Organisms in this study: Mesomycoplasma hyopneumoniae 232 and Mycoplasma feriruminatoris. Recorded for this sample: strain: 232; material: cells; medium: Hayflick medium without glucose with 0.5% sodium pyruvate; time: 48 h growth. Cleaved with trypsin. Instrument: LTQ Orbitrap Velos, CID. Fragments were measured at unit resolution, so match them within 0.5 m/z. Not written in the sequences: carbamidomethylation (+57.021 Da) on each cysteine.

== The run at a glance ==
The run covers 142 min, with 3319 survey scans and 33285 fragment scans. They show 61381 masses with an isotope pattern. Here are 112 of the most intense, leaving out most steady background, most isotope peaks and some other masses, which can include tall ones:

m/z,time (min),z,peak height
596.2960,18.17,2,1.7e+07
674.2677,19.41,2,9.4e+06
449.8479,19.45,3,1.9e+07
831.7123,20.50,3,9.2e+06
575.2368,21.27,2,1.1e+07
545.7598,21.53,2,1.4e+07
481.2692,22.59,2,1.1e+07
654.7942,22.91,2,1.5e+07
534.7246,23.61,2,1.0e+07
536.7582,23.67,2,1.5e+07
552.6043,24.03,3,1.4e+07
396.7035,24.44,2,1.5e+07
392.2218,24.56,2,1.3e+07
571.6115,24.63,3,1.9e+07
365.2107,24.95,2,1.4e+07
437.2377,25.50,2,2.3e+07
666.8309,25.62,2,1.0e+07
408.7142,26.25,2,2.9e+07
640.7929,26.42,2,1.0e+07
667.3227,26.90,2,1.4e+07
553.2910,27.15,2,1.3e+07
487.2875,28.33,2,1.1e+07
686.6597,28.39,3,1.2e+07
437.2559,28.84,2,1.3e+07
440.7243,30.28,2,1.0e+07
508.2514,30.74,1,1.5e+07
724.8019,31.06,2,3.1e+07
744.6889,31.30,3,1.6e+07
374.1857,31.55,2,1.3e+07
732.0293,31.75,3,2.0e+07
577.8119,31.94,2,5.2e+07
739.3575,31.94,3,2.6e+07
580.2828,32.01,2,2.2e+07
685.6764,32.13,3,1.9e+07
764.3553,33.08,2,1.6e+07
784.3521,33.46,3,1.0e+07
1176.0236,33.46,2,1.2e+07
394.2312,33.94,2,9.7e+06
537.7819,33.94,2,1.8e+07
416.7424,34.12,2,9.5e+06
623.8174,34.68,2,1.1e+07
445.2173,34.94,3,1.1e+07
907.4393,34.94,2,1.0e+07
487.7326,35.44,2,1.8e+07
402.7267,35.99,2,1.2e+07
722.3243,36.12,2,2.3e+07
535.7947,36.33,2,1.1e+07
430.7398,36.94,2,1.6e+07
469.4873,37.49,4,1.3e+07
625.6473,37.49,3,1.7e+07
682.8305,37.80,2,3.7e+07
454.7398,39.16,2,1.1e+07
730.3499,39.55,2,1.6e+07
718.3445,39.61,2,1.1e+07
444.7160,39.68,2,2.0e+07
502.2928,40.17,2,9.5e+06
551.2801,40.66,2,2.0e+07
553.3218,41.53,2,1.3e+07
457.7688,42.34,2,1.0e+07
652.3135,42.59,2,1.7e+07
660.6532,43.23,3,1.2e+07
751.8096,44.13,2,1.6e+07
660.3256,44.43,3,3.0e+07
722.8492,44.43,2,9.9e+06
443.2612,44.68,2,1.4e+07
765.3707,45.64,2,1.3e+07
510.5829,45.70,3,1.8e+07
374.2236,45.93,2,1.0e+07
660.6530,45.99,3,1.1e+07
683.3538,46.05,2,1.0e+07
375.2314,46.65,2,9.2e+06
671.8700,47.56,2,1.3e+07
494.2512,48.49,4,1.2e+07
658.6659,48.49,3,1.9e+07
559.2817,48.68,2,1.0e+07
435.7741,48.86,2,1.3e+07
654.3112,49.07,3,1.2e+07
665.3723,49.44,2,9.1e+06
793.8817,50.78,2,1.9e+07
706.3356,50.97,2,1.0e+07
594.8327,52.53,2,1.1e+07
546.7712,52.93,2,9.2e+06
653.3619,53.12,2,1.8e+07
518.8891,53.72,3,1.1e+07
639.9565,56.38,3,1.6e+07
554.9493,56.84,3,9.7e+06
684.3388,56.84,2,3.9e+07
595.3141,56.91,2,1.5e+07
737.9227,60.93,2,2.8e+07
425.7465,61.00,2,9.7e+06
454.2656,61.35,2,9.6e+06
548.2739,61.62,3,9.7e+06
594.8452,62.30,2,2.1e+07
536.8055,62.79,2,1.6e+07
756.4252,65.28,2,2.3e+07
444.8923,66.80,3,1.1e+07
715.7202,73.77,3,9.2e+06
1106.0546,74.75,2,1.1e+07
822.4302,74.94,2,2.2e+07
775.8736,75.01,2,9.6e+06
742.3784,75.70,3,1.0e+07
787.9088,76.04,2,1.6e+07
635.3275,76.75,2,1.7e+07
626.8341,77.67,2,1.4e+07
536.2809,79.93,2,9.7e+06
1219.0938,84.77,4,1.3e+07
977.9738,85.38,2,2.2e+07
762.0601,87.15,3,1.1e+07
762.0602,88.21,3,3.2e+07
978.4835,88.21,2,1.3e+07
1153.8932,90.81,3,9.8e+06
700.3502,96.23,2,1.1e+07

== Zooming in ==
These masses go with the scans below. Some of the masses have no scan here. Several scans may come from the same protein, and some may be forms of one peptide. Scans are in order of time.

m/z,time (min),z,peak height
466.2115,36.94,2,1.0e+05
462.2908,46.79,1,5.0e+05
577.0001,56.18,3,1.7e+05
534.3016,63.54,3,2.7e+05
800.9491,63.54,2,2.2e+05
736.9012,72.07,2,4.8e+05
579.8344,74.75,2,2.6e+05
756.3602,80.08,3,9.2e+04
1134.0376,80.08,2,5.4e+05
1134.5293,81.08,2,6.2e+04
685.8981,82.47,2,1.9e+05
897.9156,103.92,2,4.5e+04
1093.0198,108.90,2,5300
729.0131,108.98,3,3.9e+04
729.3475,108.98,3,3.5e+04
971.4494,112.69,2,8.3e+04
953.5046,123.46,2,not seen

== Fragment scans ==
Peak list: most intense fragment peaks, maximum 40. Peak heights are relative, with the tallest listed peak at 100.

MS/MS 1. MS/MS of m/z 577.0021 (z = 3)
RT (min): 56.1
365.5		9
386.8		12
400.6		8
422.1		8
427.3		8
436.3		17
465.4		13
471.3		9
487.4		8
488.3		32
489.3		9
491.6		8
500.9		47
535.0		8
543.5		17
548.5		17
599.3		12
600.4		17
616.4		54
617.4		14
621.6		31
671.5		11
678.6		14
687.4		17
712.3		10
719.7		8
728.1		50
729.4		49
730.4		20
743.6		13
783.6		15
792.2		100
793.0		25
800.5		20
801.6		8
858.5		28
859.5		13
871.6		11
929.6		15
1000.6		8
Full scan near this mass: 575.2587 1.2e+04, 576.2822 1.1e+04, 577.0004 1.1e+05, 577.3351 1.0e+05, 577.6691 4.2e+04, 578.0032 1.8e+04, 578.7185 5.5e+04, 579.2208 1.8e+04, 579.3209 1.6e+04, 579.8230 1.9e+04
Matched peaks: 365.5 [y6++], 400.6 [b7++], 427.3 [b8-H2O++], 436.3 [b8++], 465.4 [y8++], 487.4 [b4], 488.3 [y4], 489.3 [y4 13C], 500.9 [b9++], 548.5 [b10-H2O++], 599.3 [y5-NH3], 600.4 [b5], 616.4 [y5], 617.4 [y5 13C], 621.6 [b11++], 678.6 [b12++], 687.4 [b6], 728.1 [b13++], 729.4 [y6], 730.4 [y6 13C], 792.2 [b14++], 800.5 [b7], 801.6 [b7 13C], 858.5 [y7], 859.5 [y7 13C], 871.6 [b8], 929.6 [y8], 1000.6 [b9]
Peptide call: KKTELSLAELQNVQK 99%
Source protein: ABC transporter ATP binding protein (mhp611, Q5ZZU6, Mesomycoplasma hyopneumoniae)

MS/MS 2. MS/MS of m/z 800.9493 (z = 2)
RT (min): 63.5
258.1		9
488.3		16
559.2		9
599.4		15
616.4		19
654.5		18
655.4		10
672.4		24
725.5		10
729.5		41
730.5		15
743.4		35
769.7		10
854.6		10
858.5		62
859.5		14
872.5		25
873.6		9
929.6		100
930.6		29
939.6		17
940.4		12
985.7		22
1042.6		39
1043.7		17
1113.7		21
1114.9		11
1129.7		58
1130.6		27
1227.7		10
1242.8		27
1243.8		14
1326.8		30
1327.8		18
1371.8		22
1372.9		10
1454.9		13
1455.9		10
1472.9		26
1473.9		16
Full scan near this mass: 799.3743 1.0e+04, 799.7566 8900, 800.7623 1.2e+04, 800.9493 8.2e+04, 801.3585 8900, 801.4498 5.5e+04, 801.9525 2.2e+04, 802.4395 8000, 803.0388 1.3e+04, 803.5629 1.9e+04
Relative to scan 1, this peptide measures about 128.10 Da lighter. Recurring here: that scan's y4, y5, y6, y7 and y8. Moved by the same mass: that scan's b6 to 559.2 (b5 here), b7 to 672.4 (b6 here), b8 to 743.4 (b7 here), b9 to 872.5 (b8 here).
Matched peaks: 258.1 [y2-NH3], 488.3 [y4], 559.2 [b5], 599.4 [y5-NH3], 616.4 [y5], 654.5 [b6-H2O], 672.4 [b6], 725.5 [b7-H2O], 729.5 [y6], 730.5 [y6 13C], 743.4 [b7], 854.6 [b8-H2O], 858.5 [y7], 859.5 [y7 13C], 872.5 [b8], 873.6 [b8 13C], 929.6 [y8], 930.6 [y8 13C], 985.7 [b9], 1042.6 [y9], 1043.7 [y9 13C], 1113.7 [b10], 1114.9 [b10 13C], 1129.7 [y10], 1130.6 [y10 13C], 1227.7 [b11], 1242.8 [y11], 1243.8 [y11 13C], 1326.8 [b12], 1327.8 [b12 13C], 1371.8 [y12], 1372.9 [y12 13C], 1454.9 [b13], 1472.9 [y13], 1473.9 [y13 13C]
Peptide call: KTELSLAELQNVQK 99%
Source protein: ABC transporter ATP binding protein (mhp611, Q5ZZU6, Mesomycoplasma hyopneumoniae)

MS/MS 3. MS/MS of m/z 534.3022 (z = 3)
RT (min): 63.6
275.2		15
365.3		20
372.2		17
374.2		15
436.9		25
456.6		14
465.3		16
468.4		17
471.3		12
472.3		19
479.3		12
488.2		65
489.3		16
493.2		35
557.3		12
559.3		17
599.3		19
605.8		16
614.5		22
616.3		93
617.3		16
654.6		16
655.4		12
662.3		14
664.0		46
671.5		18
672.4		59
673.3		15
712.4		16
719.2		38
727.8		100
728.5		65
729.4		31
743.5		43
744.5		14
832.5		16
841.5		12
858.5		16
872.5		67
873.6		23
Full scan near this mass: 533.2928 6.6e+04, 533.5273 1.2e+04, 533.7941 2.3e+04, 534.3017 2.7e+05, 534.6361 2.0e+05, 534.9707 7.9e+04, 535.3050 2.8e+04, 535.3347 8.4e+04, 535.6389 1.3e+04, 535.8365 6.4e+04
The same neutral mass as scan 2, in a different charge state and at about the same time. Recurring here: that scan's b5, b6, b7, b8, y4, y5, y6 and y7.
Matched peaks: 275.2 [y2], 365.3 [y6++], 372.2 [b7++], 374.2 [y3], 436.9 [b8++], 465.3 [y8++], 471.3 [y4-NH3], 472.3 [b4], 488.2 [y4], 489.3 [y4 13C], 493.2 [b9++], 557.3 [b10++], 559.3 [b5], 599.3 [y5-NH3], 614.5 [b11++], 616.3 [y5], 617.3 [y5 13C], 664.0 [b12++], 672.4 [b6], 673.3 [b6 13C], 712.4 [y6-NH3], 727.8 [b13++], 729.4 [y6], 743.5 [b7], 744.5 [b7 13C], 841.5 [y7-NH3], 858.5 [y7], 872.5 [b8], 873.6 [b8 13C]
Peptide call: KTELSLAELQNVQK 99%
Source protein: ABC transporter ATP binding protein (mhp611, Q5ZZU6, Mesomycoplasma hyopneumoniae)

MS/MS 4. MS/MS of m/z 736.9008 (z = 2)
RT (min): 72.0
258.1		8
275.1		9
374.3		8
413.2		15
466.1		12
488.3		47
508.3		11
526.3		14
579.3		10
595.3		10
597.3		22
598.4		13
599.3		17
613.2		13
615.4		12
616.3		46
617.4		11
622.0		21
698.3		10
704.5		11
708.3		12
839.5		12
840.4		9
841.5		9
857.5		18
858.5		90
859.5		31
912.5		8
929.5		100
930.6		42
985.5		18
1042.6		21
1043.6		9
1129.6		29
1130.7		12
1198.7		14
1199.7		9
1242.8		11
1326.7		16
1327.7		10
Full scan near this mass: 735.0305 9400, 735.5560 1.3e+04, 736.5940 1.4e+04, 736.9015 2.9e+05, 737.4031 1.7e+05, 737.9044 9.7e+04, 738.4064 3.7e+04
Relative to scan 2, the neutral mass is about 128.10 Da lighter. Recurring here: scan 2's y4, y5, y7, y8, y9, y10 and y11. Moved by the same mass: that scan's b7 to 615.4 (b6 here), b9 to 857.5 (b8 here), b10 to 985.5 (b9 here), b12 to 1198.7 (b11 here), b13 to 1326.7 (b12 here).
Matched peaks: 258.1 [y2-NH3], 275.1 [y2], 374.3 [y3], 413.2 [b4-H2O], 488.3 [y4], 526.3 [b5-H2O], 597.3 [b6-H2O], 599.3 [y5-NH3], 615.4 [b6], 616.3 [y5], 617.4 [y5 13C], 622.0 [y11++], 839.5 [b8-H2O], 857.5 [b8], 858.5 [y7], 859.5 [y7 13C], 912.5 [y8-NH3], 929.5 [y8], 930.6 [y8 13C], 985.5 [b9], 1042.6 [y9], 1043.6 [y9 13C], 1129.6 [y10], 1130.7 [y10 13C], 1198.7 [b11], 1199.7 [b11 13C], 1242.8 [y11], 1326.7 [b12], 1327.7 [b12 13C]
Peptide call: TELSLAELQNVQK 99%
Source protein: ABC transporter ATP binding protein (mhp611, Q5ZZU6, Mesomycoplasma hyopneumoniae)

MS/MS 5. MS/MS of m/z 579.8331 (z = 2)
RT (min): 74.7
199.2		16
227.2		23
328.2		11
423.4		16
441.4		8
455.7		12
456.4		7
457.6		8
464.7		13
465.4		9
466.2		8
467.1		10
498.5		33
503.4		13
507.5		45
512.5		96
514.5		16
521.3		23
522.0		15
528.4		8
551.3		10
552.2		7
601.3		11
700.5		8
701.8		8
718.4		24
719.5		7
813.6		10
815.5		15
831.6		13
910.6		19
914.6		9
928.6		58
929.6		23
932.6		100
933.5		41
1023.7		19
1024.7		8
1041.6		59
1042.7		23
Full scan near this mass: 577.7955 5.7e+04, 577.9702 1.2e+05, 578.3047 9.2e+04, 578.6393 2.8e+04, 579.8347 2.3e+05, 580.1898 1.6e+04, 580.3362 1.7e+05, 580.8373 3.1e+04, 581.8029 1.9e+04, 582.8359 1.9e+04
Matched peaks: 199.2 [a2], 227.2 [b2], 328.2 [b3], 423.4 [b4-H2O], 441.4 [b4], 467.1 [y8++], 514.5 [y9-H2O++], 521.3 [b9++], 700.5 [y6-H2O], 718.4 [y6], 719.5 [y6 13C], 813.6 [b7], 831.6 [y7], 910.6 [b8-H2O], 914.6 [y8-H2O], 928.6 [b8], 929.6 [b8 13C], 932.6 [y8], 933.5 [y8 13C], 1023.7 [b9-H2O], 1024.7 [b9-H2O 13C], 1041.6 [b9], 1042.7 [b9 13C]
Peptide call: ILTLKEDDLV 90%
Source protein: ABC transporter ATP binding protein (mhp611, Q5ZZU6, Mesomycoplasma hyopneumoniae)

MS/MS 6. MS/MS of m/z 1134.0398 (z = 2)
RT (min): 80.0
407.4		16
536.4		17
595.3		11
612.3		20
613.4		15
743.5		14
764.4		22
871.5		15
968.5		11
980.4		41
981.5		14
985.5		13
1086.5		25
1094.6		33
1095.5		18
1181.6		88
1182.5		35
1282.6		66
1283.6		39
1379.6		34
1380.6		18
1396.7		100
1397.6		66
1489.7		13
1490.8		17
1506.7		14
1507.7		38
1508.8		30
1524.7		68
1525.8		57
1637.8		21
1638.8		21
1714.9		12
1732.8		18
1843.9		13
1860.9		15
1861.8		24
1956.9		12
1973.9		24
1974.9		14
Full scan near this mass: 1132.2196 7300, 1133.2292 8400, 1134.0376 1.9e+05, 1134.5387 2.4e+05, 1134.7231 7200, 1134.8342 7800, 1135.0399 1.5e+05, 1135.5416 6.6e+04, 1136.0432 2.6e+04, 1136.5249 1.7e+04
Matched peaks: 407.4 [y3], 536.4 [y4], 612.3 [b6-H2O], 743.5 [b7], 764.4 [y6], 871.5 [b8], 968.5 [b9-NH3], 980.4 [y8], 981.5 [y8 13C], 985.5 [b9], 1086.5 [b10], 1094.6 [y9], 1095.5 [y9 13C], 1181.6 [y10], 1182.5 [y10 13C], 1282.6 [y11], 1283.6 [y11 13C], 1379.6 [y12-NH3], 1380.6 [y12-NH3 13C], 1396.7 [y12], 1397.6 [y12 13C], 1506.7 [y13-H2O], 1507.7 [y13-NH3], 1508.8 [y13-NH3 13C], 1524.7 [y13], 1525.8 [y13 13C], 1637.8 [y14], 1638.8 [y14 13C], 1714.9 [b16-NH3], 1843.9 [b17-NH3], 1860.9 [b17], 1956.9 [b18-NH3], 1973.9 [b18], 1974.9 [b18 13C]
Peptide call: SINADEIQNTSNSEDLEIFK 99%
Source protein: ABC transporter ATP binding protein (mhp611, Q5ZZU6, Mesomycoplasma hyopneumoniae)

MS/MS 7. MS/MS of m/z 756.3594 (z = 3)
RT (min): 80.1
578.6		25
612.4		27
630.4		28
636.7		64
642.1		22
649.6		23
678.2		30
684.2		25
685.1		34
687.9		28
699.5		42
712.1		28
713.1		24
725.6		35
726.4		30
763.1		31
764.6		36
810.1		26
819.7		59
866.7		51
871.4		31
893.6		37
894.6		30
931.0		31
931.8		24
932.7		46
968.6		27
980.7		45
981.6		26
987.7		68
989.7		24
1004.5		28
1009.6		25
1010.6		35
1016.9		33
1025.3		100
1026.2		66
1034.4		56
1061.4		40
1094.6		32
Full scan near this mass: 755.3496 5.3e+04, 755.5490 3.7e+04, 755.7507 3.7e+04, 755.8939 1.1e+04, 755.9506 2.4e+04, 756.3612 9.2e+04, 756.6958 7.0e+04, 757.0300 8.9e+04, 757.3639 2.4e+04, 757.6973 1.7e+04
The same neutral mass as scan 6, in a different charge state and at about the same time. The peaks in common include that scan's b8, y6, y8 and y9.
Matched peaks: 578.6 [b11-H2O++], 612.4 [b6-H2O], 630.4 [b6], 642.1 [y11++], 649.6 [y5], 687.9 [b13++], 763.1 [y13++], 764.6 [y6], 810.1 [b15++], 819.7 [y14++], 866.7 [b16++], 871.4 [b8], 893.6 [y7], 931.0 [b17++], 980.7 [y8], 981.6 [y8 13C], 987.7 [b18++], 1034.4 [y18++], 1061.4 [b19++], 1094.6 [y9]
Peptide call: SINADEIQNTSNSEDLEIFK 99%
Source protein: ABC transporter ATP binding protein (mhp611, Q5ZZU6, Mesomycoplasma hyopneumoniae)

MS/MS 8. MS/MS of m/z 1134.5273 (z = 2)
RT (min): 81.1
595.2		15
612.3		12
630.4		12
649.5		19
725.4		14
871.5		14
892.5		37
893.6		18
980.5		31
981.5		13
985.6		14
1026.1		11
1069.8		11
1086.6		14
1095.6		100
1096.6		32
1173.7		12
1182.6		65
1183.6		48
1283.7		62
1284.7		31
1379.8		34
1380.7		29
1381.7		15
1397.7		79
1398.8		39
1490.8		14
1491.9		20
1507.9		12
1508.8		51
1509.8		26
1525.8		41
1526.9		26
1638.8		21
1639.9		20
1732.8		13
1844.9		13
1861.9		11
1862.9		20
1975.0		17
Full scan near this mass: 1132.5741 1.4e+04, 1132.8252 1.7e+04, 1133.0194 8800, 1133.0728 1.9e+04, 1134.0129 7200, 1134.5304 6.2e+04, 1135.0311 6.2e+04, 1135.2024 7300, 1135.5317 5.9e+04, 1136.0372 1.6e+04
Relative to scan 6, the neutral mass is about 0.97 Da heavier. Recurring here: scan 6's b8, b9, b10 and y8.
Matched peaks: 612.3 [b6-H2O], 630.4 [b6], 649.5 [y5], 725.4 [b7-H2O], 871.5 [b8], 980.5 [y8], 981.5 [y8 13C], 985.6 [b9], 1086.6 [b10], 1095.6 [y9], 1096.6 [y9 13C], 1173.7 [b11], 1182.6 [y10], 1183.6 [y10 13C], 1283.7 [y11], 1284.7 [y11 13C], 1397.7 [y12], 1398.8 [y12 13C], 1508.8 [y13-NH3], 1509.8 [y13-NH3 13C], 1525.8 [y13], 1526.9 [y13 13C], 1638.8 [y14], 1639.9 [y14 13C], 1732.8 [b16], 1844.9 [b17-NH3], 1861.9 [b17], 1975.0 [b18]
Peptide call: SINADEIQNTSN(+0.98)SEDLEIFK 95%
Source protein: ABC transporter ATP binding protein (mhp611, Q5ZZU6, Mesomycoplasma hyopneumoniae)

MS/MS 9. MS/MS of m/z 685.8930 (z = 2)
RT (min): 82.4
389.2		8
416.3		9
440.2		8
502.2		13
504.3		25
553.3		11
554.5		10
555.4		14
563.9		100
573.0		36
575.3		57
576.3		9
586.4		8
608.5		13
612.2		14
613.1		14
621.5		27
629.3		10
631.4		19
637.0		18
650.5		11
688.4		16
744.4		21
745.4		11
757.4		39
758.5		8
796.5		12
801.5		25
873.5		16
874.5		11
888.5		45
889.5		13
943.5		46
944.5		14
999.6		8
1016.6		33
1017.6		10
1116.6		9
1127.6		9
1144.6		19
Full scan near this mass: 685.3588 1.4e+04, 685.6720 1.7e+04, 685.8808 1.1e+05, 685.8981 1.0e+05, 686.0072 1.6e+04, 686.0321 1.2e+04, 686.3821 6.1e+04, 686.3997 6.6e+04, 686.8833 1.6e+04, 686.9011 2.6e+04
Matched peaks: 389.2 [y3], 504.3 [y4], 553.3 [b5-NH3], 563.9 [y10-H2O++], 573.0 [y10++], 575.3 [y5], 576.3 [y5 13C], 629.3 [y11++], 688.4 [y6], 796.5 [b7], 801.5 [y7], 888.5 [y8], 889.5 [y8 13C], 999.6 [y9-NH3], 1016.6 [y9], 1017.6 [y9 13C], 1127.6 [y10-NH3], 1144.6 [y10]
Peptide call: ILQQSLIADLEK 90%
Source protein: ATP synthase subunit b (atpF, Q601Z9, Mesomycoplasma hyopneumoniae)

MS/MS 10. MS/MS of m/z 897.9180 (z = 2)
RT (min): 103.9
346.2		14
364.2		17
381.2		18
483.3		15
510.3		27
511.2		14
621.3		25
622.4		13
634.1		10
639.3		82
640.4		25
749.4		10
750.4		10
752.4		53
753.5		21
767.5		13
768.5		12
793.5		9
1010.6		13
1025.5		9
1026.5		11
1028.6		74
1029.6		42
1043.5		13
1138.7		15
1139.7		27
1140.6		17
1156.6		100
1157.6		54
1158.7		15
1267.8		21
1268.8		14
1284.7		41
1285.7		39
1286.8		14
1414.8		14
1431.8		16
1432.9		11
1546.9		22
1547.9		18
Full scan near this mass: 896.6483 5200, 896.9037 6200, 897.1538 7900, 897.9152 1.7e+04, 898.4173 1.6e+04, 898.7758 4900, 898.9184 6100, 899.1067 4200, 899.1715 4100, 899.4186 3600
Matched peaks: 346.2 [b3-H2O], 364.2 [b3], 381.2 [y3], 483.3 [a4], 510.3 [y4], 511.2 [b4], 621.3 [b5-H2O or y5-H2O], 634.1 [y10-H2O++], 639.3 [y5 or b5], 749.4 [b6-H2O], 750.4 [b6-NH3], 752.4 [y6], 753.5 [y6 13C], 767.5 [b6], 1010.6 [y8-H2O], 1025.5 [b8-H2O], 1026.5 [b8-NH3], 1028.6 [y8], 1029.6 [y8 13C], 1043.5 [b8], 1138.7 [b9-H2O or y9-H2O], 1139.7 [y9-NH3 or b9-NH3], 1156.6 [y9], 1157.6 [y9 13C], 1284.7 [y10], 1414.8 [b11], 1431.8 [y11], 1432.9 [y11 13C], 1546.9 [y12], 1547.9 [y12 13C]
Peptide call: FTDFQQEFIEEFSK 99%
Source protein: ABC transporter ATP binding protein (mhp611, Q5ZZU6, Mesomycoplasma hyopneumoniae)

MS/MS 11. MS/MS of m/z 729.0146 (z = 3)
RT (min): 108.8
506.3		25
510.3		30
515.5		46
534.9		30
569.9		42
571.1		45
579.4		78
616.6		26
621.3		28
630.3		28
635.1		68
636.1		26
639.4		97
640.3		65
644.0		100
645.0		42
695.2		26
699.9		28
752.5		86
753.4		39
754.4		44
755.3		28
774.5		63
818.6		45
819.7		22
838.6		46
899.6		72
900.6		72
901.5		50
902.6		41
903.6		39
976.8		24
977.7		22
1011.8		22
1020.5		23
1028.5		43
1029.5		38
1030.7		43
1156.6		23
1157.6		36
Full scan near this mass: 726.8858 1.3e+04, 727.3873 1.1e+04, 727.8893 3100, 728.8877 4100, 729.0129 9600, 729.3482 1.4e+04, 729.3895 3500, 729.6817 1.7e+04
Against scan 10, this peptide measures about 390.20 Da heavier. Shared peaks include scan 10's y4, y6, y8 and y9. Moved by the same mass: scan 10's b3 to 754.4 (b6 here), b6 to 1157.6 (b9 here).
Matched peaks: 510.3 [y4], 515.5 [b8++], 579.4 [b9++], 621.3 [y5-H2O or b5-H2O], 639.4 [y5 or b5], 644.0 [b10++], 752.5 [y6], 753.4 [y6 13C], 754.4 [b6], 838.6 [b13++], 899.6 [y7], 976.8 [b15++], 1028.5 [y8], 1156.6 [y9], 1157.6 [b9]
Peptide call: SRFFTDFQQEFIEEFSK 99%
Source protein: ABC transporter ATP binding protein (mhp611, Q5ZZU6, Mesomycoplasma hyopneumoniae)

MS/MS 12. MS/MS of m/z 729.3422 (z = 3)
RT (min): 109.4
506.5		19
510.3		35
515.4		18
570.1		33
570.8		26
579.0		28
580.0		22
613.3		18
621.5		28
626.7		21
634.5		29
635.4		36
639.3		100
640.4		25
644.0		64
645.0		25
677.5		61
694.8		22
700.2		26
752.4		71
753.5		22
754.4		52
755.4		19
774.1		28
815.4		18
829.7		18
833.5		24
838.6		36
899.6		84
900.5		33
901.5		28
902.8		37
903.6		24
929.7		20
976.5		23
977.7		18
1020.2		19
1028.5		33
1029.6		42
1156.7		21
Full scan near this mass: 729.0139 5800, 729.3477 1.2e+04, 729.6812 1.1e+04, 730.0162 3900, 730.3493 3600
Matched peaks: 506.5 [b8-H2O++ or y8-NH3++], 510.3 [y4], 579.0 [y9++], 639.3 [y5], 640.4 [y5 13C], 644.0 [b10++], 700.2 [y16+++], 752.4 [y6], 753.5 [y6 13C], 754.4 [b6], 755.4 [b6 13C], 774.1 [y12++ or b12++], 815.4 [y13-H2O++], 829.7 [b13-H2O++], 838.6 [b13++], 899.6 [y7], 900.5 [y7 13C], 902.8 [b14++], 976.5 [b15++], 1020.2 [b16++], 1028.5 [y8], 1029.6 [b8], 1156.7 [y9]
Peptide call: SRFFTDFQQEFIEEFSK picked at isotope +1 75%; alternatively SRFFTDFQQ(+0.98)EFIEEFSK 10%
The extra dalton could be deamidation or an isotope peak.
Source protein: ABC transporter ATP binding protein (mhp611, Q5ZZU6, Mesomycoplasma hyopneumoniae)

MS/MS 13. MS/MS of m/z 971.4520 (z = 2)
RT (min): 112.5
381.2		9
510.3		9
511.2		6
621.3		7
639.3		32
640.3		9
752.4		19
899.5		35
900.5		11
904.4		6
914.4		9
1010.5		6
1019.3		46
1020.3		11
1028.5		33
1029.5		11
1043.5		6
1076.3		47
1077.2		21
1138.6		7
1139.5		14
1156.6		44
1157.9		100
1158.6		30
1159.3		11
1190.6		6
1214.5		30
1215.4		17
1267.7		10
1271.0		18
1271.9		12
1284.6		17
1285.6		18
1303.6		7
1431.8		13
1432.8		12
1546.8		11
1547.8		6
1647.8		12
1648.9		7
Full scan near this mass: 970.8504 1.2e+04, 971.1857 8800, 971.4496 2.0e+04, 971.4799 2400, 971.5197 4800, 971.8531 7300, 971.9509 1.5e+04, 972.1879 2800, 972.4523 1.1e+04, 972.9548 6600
Compared with scan 10, this peptide measures about 147.07 Da heavier. Recurring here: that scan's y3, y4, y6, y8, y9, y10, y11 and y12. Shifted by that mass: scan 10's b6 to 914.4 (b7 here), b8 to 1190.6 (b9 here).
Matched peaks: 381.2 [y3], 510.3 [y4], 621.3 [y5-H2O], 639.3 [y5], 752.4 [y6], 899.5 [y7], 900.5 [y7 13C], 914.4 [b7], 1010.5 [y8-H2O], 1028.5 [y8], 1029.5 [y8 13C], 1043.5 [b8], 1138.6 [y9-H2O], 1139.5 [y9-NH3], 1156.6 [y9], 1190.6 [b9], 1284.6 [y10], 1285.6 [b10-H2O], 1303.6 [b10], 1431.8 [y11], 1546.8 [y12], 1547.8 [y12 13C], 1647.8 [y13], 1648.9 [y13 13C]
Peptide call: FFTDFQQEFIEEFSK 99%
Source protein: ABC transporter ATP binding protein (mhp611, Q5ZZU6, Mesomycoplasma hyopneumoniae)

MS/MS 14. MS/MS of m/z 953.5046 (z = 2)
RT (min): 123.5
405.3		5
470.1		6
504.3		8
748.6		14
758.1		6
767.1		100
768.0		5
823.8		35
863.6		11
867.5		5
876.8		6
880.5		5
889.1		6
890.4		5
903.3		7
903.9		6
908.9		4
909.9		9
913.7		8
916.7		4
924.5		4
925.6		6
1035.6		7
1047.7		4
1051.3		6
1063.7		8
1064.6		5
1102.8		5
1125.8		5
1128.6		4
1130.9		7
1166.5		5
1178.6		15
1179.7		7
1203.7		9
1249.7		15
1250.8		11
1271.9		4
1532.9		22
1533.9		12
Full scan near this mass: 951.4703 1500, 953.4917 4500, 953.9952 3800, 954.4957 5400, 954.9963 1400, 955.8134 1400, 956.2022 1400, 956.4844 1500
Matched peaks: nothing assigned
Peptide call: not identified

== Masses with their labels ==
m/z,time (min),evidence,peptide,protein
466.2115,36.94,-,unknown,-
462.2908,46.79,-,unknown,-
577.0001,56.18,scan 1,KKTELSLAELQNVQK,mhp611
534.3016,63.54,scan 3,KTELSLAELQNVQK,mhp611
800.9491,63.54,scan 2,KTELSLAELQNVQK,mhp611
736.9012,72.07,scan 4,TELSLAELQNVQK,mhp611
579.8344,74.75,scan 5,ILTLKEDDLV,mhp611
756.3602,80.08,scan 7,SINADEIQNTSNSEDLEIFK,mhp611
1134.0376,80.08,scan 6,SINADEIQNTSNSEDLEIFK,mhp611
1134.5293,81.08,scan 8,SINADEIQNTSN(+0.98)SEDLEIFK,mhp611
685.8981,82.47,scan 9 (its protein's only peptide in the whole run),ILQQSLIADLEK,atpF (rests on one peptide)
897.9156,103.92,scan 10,FTDFQQEFIEEFSK,mhp611
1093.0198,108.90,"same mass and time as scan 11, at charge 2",SRFFTDFQQEFIEEFSK,mhp611
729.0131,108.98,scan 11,SRFFTDFQQEFIEEFSK,mhp611
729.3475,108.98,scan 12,SRFFTDFQQEFIEEFSK picked at isotope +1 (uncertain),mhp611
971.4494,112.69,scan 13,FFTDFQQEFIEEFSK,mhp611
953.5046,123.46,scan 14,unknown,-

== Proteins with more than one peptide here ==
- Scans 1, 2, 3, 4, 5, 6, 7, 8, 10, 11, 12 and 13: 8 peptides of ABC transporter ATP binding protein (mhp611, Q5ZZU6, Mesomycoplasma hyopneumoniae). These scans cover residues 902-921, 941-972 and 1057-1066 of its 1066 residues.